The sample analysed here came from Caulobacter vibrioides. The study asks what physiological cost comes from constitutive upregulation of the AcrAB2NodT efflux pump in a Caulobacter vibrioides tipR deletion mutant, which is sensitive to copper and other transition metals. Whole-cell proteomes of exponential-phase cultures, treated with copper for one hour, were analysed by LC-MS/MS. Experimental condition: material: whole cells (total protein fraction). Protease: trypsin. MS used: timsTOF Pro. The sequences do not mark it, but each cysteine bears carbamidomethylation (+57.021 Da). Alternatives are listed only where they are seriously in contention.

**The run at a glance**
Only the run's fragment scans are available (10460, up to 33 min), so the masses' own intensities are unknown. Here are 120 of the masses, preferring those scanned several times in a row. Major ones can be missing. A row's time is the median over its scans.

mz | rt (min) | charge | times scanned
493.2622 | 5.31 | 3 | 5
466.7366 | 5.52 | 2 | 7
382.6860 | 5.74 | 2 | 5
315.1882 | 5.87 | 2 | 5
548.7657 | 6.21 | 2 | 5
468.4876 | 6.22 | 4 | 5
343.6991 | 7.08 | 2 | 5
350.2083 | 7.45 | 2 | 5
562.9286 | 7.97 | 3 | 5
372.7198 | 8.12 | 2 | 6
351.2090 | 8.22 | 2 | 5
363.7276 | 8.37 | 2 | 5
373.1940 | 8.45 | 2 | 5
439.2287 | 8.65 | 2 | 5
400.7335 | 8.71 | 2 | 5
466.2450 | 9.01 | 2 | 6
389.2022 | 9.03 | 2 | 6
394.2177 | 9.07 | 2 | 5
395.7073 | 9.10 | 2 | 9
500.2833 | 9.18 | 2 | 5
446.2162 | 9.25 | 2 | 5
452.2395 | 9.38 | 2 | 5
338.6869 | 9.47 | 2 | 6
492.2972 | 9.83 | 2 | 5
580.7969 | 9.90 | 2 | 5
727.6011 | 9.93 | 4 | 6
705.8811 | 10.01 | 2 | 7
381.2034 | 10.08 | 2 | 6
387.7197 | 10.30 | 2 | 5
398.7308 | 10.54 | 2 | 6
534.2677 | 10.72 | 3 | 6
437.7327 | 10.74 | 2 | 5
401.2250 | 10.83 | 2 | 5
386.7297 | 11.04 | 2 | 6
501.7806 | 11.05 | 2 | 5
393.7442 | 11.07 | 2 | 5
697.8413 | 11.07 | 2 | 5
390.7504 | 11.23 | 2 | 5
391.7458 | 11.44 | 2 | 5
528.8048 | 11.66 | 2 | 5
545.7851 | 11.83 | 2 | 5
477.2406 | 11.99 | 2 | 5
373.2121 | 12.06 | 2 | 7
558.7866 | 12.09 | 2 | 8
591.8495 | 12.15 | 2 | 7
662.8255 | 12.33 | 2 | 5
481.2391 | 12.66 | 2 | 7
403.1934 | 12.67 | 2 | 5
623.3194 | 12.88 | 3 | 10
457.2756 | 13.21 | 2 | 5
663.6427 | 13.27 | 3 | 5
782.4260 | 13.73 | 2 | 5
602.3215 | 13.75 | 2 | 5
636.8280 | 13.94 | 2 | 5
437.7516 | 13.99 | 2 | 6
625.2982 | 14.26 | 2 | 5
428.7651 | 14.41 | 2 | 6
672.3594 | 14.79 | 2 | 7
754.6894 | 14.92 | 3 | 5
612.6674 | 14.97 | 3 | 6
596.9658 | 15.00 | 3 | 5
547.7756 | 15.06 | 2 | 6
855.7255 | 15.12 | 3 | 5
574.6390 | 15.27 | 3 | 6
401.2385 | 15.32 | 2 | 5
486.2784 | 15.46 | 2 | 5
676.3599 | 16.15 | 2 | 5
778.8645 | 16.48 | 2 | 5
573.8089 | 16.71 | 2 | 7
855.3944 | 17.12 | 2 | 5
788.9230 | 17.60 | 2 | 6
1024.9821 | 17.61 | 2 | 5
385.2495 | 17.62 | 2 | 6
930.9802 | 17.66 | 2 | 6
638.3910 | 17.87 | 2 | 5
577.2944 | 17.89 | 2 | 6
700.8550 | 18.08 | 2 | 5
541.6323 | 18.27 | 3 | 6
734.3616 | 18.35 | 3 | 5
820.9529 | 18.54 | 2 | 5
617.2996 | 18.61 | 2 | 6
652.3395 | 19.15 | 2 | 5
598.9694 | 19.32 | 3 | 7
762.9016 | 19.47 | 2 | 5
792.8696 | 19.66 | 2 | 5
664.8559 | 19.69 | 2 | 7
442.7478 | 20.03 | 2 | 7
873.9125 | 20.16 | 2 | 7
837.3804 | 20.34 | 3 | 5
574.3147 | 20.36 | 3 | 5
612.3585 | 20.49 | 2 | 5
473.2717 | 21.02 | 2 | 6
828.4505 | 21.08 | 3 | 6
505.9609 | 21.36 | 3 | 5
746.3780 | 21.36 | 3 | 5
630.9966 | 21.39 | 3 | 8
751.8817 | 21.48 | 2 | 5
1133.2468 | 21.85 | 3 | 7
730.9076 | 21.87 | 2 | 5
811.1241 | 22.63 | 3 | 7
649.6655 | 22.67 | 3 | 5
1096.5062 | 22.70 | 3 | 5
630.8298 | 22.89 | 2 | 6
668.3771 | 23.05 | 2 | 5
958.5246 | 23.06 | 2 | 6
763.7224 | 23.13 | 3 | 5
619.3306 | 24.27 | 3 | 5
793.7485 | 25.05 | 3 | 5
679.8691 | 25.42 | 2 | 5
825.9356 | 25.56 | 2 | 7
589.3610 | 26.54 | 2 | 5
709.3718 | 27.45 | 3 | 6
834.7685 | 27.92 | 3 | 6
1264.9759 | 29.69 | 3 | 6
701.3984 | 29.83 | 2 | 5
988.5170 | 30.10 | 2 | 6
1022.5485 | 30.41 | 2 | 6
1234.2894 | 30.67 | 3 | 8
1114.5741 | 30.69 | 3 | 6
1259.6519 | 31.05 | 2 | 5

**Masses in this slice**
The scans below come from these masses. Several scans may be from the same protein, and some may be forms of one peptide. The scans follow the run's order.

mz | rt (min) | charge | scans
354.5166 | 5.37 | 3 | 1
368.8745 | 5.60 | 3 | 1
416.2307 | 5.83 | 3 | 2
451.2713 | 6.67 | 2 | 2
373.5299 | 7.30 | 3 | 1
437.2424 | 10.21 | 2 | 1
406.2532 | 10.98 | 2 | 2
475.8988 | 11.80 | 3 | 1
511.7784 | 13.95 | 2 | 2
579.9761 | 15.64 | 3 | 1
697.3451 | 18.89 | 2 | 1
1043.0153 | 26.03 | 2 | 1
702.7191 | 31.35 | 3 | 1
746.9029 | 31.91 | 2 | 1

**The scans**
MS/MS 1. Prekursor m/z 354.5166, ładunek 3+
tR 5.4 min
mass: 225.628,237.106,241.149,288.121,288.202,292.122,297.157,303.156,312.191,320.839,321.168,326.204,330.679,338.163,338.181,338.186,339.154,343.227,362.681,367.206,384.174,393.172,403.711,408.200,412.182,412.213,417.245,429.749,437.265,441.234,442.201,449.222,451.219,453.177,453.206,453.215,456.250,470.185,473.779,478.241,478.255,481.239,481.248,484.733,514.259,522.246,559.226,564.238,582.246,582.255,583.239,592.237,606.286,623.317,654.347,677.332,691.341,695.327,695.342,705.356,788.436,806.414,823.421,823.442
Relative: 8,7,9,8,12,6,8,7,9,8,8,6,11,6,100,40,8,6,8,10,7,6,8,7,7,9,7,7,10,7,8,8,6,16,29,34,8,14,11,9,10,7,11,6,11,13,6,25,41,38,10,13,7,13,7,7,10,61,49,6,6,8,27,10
Labelled peaks: y2 338.181, b6++ 362.681, b3 367.206, y6-NH3++ 403.711, y6++ 412.213, y3 453.206, y4-H2O 564.238, y4 582.255, y5-H2O 677.332, y5 695.342, y6-NH3 806.414, y6 823.421
Putative IDs: {"THKIEDYR": 0.99}
From: Elongation factor G (fusA, Q9A3K4)

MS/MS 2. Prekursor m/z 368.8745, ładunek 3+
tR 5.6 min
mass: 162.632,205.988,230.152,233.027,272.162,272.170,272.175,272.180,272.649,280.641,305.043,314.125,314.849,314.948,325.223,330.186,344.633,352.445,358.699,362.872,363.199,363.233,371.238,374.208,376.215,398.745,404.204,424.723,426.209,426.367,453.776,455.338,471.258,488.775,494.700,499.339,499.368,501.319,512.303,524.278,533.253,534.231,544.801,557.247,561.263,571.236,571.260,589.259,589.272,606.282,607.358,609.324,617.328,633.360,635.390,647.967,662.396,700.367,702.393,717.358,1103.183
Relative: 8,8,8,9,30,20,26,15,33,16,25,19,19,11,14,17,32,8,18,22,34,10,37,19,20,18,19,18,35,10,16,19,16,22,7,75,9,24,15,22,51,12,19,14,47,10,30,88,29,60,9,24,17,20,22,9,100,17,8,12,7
Labelled peaks: y2 272.170, internal KVP 325.223, precursor-H2O+++ 362.872, precursor-NH3+++ 363.199, y3 371.238, y8++ 488.775, y4 499.339, b5-NH3 589.259, b5 606.282, y5 662.396, b6-NH3 717.358
Putative IDs: {"QADKYKVPR": 0.99}
From: Elongation factor G (fusA, Q9A3K4)

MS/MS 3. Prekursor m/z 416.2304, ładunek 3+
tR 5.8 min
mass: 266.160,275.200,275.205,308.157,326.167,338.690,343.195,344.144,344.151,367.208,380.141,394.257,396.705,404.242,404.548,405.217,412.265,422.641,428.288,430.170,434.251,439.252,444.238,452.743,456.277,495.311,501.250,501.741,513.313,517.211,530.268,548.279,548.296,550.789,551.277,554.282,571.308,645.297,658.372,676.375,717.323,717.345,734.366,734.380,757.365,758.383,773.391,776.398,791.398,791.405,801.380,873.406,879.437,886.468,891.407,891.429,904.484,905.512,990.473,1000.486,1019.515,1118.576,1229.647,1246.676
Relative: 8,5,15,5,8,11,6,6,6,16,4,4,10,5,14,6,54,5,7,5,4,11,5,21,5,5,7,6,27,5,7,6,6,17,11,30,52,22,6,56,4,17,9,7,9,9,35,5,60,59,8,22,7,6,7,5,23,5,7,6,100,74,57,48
Labelled peaks: internal HK 266.160, y2 275.205, b3-NH3 326.167, y5++ 338.690, b3 343.195, internal DID 344.144, internal THK 367.208, internal DYT 380.141, y3-H2O 394.257, y3 412.265, b4-NH3 439.252, y7-NH3++ 444.238, y7++ 452.743, b4 456.277, y4-H2O 495.311, y8-H2O++ 501.250, y8-NH3++ 501.741, y4 513.313, internal YTHK 530.268, b9++ 550.789, y9-NH3++ 551.277, b5-NH3 554.282, b5 571.308, y5-H2O 658.372, y5 676.375, b6-NH3 717.345, b6 734.366, y6-H2O 773.391, y6 791.405, y7-H2O 886.468, y7 904.484, y8 1019.515, y9 1118.576, precursor 1246.676
Putative IDs: {"KVDIDYTHKK": 0.99}
From: Elongation factor G (fusA, Q9A3K4)

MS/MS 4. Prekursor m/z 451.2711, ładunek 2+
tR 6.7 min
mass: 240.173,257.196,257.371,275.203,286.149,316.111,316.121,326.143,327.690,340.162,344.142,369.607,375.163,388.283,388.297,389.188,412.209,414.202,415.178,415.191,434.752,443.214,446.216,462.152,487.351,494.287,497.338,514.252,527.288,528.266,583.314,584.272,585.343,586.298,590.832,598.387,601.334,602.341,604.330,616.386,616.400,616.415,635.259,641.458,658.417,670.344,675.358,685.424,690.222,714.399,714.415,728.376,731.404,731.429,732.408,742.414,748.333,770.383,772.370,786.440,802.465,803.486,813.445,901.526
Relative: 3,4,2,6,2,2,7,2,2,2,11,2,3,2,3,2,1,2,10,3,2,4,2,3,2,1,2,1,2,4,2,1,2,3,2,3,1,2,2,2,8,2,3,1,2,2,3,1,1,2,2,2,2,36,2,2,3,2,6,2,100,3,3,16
Labelled peaks: y2-H2O 257.196, y2 275.203, internal ADE 316.111, internal DEV 344.142, y3 388.297, b4 415.178, y4 487.351, b5 514.252, y5-H2O 598.387, y5 616.400, y6-NH3 714.399, y6 731.429, y7 802.465, precursor 901.526
Putative IDs: {"VADEVIKK": 0.99}
From: Elongation factor G (fusA, Q9A3K4)

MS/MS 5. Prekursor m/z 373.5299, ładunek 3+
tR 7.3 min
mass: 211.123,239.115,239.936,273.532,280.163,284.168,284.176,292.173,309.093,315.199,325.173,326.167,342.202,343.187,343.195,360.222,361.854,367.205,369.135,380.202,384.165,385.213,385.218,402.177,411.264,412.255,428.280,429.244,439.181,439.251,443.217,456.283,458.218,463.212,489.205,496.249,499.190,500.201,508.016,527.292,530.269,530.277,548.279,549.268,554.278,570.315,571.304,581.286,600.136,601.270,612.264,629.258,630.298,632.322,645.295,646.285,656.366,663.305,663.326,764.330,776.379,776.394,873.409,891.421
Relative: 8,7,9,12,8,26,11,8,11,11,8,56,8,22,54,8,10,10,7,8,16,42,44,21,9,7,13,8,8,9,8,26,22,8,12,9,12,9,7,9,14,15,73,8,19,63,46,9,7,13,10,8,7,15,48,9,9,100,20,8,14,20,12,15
Against scan 3, the neutral mass is about 128.10 Da lighter. Recurring here: that scan's b3, b4 and b5. Shifted by that mass: scan 3's y3 to 284.168 (y2 here), y4 to 385.218 (y3 here), y5 to 548.279 (y4 here), y6 to 663.305 (y5 here), y7 to 776.394 (y6 here).
Labelled peaks: y2 284.168, a3 315.199, b3-NH3 326.167, b3 343.195, y3-H2O 367.205, internal YTH-H2O 384.165, y3 385.218, internal YTH 402.177, b4-NH3 439.251, b4 456.283, y4-H2O 530.269, y4 548.279, b5-NH3 554.278, b5 571.304, y5-H2O 645.295, y5-NH3 646.285, y5 663.305, y6 776.394, y7-H2O 873.409, y7 891.421
Putative IDs: {"KVDIDYTHK": 0.99}
From: Elongation factor G (fusA, Q9A3K4)

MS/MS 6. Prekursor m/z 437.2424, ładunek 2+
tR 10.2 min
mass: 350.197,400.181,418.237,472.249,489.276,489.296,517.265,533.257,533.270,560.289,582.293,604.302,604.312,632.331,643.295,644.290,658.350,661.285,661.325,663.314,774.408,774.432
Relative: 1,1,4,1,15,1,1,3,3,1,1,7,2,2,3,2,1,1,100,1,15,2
Labelled peaks: internal GDLN 400.181, y4-NH3 472.249, y4 489.276, y5 604.302, y6-NH3 644.290, y6 661.325, y7 774.408
Putative IDs: {"VIGDLNSR": 0.99}
From: Elongation factor G (fusA, Q9A3K4)

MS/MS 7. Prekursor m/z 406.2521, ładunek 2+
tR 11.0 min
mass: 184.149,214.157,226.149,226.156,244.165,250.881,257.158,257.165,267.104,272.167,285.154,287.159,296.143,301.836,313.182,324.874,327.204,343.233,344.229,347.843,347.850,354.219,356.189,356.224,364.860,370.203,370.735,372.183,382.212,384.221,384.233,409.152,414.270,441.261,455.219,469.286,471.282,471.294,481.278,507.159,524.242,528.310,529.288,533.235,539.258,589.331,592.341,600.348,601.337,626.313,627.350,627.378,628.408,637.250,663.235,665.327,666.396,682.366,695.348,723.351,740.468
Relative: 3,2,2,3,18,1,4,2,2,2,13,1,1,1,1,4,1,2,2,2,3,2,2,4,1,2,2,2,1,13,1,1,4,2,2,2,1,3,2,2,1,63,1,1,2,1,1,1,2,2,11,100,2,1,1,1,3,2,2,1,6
Labelled peaks: y2-H2O 226.156, y2 244.165, internal VGGA 285.154, internal IVGG 327.204, y3 343.233, y8++ 370.735, y4 414.270, y5 471.294, y6 528.310, y7 627.378, y8 740.468
Putative IDs: {"AIVGGAVPK": 0.99}
From: Elongation factor G (fusA, Q9A3K4)

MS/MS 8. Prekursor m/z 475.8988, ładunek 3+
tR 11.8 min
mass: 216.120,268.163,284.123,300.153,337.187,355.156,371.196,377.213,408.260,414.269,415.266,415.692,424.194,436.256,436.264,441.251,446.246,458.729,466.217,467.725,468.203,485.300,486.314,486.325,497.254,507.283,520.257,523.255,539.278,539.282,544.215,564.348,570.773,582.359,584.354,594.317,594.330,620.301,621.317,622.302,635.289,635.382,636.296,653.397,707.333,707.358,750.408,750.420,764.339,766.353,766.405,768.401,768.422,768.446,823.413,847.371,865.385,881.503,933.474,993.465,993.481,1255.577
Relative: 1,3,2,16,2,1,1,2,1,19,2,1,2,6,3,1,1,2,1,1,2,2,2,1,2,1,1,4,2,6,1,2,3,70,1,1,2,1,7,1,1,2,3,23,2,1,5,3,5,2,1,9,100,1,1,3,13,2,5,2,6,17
Labelled peaks: y3 377.213, y7-H2O++ 424.194, y9++ 570.773, y5 635.289, y6 764.339, y7-H2O 847.371, y7 865.385, y8 993.481, y10 1255.577
Putative IDs: {"GIDFKTEEETTR": 0.90}
From: Elongation factor G (fusA, Q9A3K4)

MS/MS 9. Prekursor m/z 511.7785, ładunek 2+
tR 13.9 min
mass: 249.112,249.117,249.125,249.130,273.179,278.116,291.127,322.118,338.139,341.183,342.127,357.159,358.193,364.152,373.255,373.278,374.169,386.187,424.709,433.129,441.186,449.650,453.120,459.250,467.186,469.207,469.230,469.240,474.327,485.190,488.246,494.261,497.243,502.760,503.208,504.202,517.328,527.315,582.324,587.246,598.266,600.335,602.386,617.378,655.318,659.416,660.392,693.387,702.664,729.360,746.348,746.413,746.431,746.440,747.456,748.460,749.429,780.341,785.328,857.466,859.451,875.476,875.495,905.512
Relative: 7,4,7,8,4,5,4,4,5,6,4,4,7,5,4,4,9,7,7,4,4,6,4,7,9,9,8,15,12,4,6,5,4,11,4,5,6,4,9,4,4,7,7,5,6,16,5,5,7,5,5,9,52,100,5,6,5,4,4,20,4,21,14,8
Labelled peaks: a2 249.125, b3 364.152, y3 373.278, internal SGQT 374.169, y4 474.327, y5 602.386, y6 659.416, b7-NH3 746.348, y7 746.440, y8-H2O 857.466, y8 875.476
Putative IDs: {"FESGQTILK": 0.99}
From: Elongation factor G (fusA, Q9A3K4)

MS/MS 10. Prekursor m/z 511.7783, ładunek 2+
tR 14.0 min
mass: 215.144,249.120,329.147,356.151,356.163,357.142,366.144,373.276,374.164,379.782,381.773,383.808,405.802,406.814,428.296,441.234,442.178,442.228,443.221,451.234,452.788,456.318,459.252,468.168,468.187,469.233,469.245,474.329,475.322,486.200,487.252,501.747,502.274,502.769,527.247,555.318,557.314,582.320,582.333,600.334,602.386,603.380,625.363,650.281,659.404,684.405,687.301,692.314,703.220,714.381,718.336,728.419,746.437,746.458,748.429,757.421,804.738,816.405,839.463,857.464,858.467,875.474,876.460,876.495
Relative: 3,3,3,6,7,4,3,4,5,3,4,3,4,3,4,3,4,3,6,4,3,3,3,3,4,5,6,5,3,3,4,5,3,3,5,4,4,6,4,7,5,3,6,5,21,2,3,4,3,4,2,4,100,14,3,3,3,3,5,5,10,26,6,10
The same precursor as scan 9 and at about the same time. Shared peaks include scan 9's y3, y4, y5, y6, y7 and y8.
Labelled peaks: a2 249.120, y3 373.276, internal SGQT 374.164, y4-H2O 456.318, y4 474.329, precursor-H2O++ 502.769, y5 602.386, b6 650.281, y6 659.404, y7-H2O 728.419, y7 746.437, y8-H2O 857.464, y8-NH3 858.467, y8 875.474, b8 876.460
Putative IDs: {"FESGQTILK": 0.99}
From: Elongation factor G (fusA, Q9A3K4)

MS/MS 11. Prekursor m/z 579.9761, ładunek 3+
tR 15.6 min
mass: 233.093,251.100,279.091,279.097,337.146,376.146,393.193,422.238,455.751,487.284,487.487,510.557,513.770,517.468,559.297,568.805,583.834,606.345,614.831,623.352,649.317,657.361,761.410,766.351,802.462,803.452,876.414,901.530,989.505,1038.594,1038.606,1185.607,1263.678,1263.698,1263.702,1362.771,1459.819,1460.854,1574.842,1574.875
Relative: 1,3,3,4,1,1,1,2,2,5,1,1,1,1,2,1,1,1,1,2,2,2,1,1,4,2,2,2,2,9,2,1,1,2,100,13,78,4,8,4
Labelled peaks: a2 251.100, b2 279.097, b3 376.146, internal PVPQ 422.238, internal PVPQH 559.297, y10++ 583.834, y11-H2O++ 623.352, y7 802.462, y8 901.530, y9 1038.594, y11 1263.702, y12 1362.771, y13 1459.819, y14 1574.842
Putative IDs: {"YDPVPQHVADEVIKK": 0.99}
From: Elongation factor G (fusA, Q9A3K4)

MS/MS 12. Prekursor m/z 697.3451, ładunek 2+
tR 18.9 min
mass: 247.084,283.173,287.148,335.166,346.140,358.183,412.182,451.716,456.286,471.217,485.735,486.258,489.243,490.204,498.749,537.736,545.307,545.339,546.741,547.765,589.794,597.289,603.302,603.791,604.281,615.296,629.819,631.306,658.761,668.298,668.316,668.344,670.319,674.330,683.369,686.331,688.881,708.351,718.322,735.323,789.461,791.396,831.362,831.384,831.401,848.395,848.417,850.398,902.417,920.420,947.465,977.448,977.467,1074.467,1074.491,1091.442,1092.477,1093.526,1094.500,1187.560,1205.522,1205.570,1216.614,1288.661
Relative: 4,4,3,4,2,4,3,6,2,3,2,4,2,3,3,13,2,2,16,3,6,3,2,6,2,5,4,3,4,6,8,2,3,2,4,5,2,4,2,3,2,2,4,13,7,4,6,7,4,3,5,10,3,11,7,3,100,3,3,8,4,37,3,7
Labelled peaks: b8-H2O++ 451.716, b4 486.258, b10-H2O++ 537.736, b10++ 546.741, b5-H2O 597.289, b5 615.296, b6-H2O 668.316, b6 686.331, y7 708.351, b7-H2O 831.384, b8-H2O 902.417, b8 920.420, b9 977.448, b10-H2O 1074.467, b10 1092.477, b11-H2O 1187.560, b11 1205.570
Putative IDs: {"EDIKEAYAGDIVA": 0.99}
From: Elongation factor G (fusA, Q9A3K4)

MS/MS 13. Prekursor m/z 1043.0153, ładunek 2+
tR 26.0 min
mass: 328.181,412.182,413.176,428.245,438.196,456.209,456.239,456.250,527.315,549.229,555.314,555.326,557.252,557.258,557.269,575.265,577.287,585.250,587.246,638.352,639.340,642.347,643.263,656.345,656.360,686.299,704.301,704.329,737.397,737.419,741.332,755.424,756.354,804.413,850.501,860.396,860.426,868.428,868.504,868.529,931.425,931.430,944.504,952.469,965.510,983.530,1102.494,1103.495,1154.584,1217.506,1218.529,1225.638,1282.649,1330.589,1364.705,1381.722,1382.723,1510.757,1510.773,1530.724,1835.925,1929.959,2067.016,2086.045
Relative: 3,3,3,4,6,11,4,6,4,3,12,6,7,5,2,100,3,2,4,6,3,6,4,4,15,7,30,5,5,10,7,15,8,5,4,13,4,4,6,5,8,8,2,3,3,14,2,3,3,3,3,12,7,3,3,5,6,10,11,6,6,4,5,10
Labelled peaks: b3 328.181, a5 428.245, internal EPQT 456.209, b5 456.250, a6 527.315, b6 555.314, y5-H2O 557.258, y5 575.265, b7-H2O 638.352, b7 656.360, y6-H2O 686.299, y6 704.301, b8-H2O 737.419, b8 755.424, b9-H2O 850.501, y8 860.396, b9 868.504, y9 931.430, b10-H2O 965.510, b10 983.530, y11 1102.494, y11 13C 1103.495, b12 1154.584, y12 1217.506, b13 1225.638, b14 1282.649, y13 1330.589, b15-NH3 1364.705, b15 1381.722, b15 13C 1382.723, b16 1510.773, y15 1530.724
Putative IDs: {"VLDGAVTVLDGNAGVEPQTET": 0.99}
From: Elongation factor G (fusA, Q9A3K4)

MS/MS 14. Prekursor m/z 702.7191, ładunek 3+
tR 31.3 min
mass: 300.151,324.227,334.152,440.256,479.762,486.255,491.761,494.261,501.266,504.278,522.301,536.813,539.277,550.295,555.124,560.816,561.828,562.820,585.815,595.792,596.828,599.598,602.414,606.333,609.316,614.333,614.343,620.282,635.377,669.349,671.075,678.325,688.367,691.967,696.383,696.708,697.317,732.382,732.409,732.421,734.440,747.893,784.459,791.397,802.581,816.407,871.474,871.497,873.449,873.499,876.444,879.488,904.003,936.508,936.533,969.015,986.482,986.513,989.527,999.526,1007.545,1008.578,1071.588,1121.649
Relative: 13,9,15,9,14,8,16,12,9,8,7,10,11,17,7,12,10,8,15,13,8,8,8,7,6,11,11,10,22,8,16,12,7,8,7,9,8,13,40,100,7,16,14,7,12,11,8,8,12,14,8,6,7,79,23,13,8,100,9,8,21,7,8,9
Labelled peaks: b3 300.151, internal PLI 324.227, y7++ 440.256, b5 486.255, y9++ 504.278, y4 522.301, b11++ 550.295, y10++ 560.816, b12++ 585.815, b13++ 614.333, b6 614.343, y5 635.377, precursor-H2O+++ 696.708, y6 732.421, b8 816.407, y7 879.488, y17++ 904.003, y8 936.508, b10 986.513, y9-H2O 989.527, y9 1007.545
Putative IDs: {"GLESVKDSGLLAGFPLIDFK": 0.99}
From: Elongation factor G (fusA, Q9A3K4)

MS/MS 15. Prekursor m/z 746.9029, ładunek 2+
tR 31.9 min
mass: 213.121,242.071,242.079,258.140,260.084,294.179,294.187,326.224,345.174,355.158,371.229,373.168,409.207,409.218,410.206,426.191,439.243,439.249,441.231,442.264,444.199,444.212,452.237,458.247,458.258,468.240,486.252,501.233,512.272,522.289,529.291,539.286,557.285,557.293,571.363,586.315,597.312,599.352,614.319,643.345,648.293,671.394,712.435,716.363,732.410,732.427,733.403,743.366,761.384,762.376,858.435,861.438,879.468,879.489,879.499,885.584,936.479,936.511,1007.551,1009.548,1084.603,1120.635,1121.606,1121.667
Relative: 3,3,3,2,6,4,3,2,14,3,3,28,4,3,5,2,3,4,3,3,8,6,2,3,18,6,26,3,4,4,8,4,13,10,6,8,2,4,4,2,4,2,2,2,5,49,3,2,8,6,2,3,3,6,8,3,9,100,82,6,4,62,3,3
Compared with scan 14, this peptide measures about 613.34 Da lighter. Recurring here: that scan's y4, y6, y7, y8 and y9. Shifted by that mass: that scan's b10 to 373.168 (b4 here).
Labelled peaks: b3-H2O 242.079, b3 260.084, y2 294.179, a4 345.174, b4-H2O 355.158, internal SGLL 371.229, b4 373.168, y3 409.207, a5 458.258, b5-H2O 468.240, b5 486.252, y4 522.289, b6-H2O 539.286, b6 557.293, a7 586.315, b7 614.319, y6 732.427, b8-H2O 743.366, b8 761.384, b9 858.435, y7 879.499, y8 936.511, y9 1007.551, b11 1084.603, y10 1120.635
Putative IDs: {"DSGLLAGFPLIDFK": 0.99}
From: Elongation factor G (fusA, Q9A3K4)

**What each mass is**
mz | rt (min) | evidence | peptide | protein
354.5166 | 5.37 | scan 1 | THKIEDYR | fusA
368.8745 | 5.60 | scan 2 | QADKYKVPR | fusA
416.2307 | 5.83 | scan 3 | KVDIDYTHKK | fusA
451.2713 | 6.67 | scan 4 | VADEVIKK | fusA
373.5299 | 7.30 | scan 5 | KVDIDYTHK | fusA
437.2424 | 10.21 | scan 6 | VIGDLNSR | fusA
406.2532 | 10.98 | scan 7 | AIVGGAVPK | fusA
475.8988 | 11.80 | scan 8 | GIDFKTEEETTR | fusA
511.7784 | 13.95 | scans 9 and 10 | FESGQTILK | fusA
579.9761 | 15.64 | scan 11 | YDPVPQHVADEVIKK | fusA
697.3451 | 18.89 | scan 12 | EDIKEAYAGDIVA | fusA
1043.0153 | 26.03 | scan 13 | VLDGAVTVLDGNAGVEPQTET | fusA
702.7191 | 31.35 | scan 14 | GLESVKDSGLLAGFPLIDFK | fusA
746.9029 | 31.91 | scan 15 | DSGLLAGFPLIDFK | fusA

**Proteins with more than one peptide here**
- Scans 1, 2, 3, 4, 5, 6, 7, 8, 9, 10, 11, 12, 13, 14 and 15: 14 peptides of Elongation factor G (fusA, Q9A3K4). These scans cover residues 4-11, 98-118, 122-130, 290-301, 364-376, 444-452, 490-499, 528-536, 545-564, 620-627 and 676-690 of its 692 residues.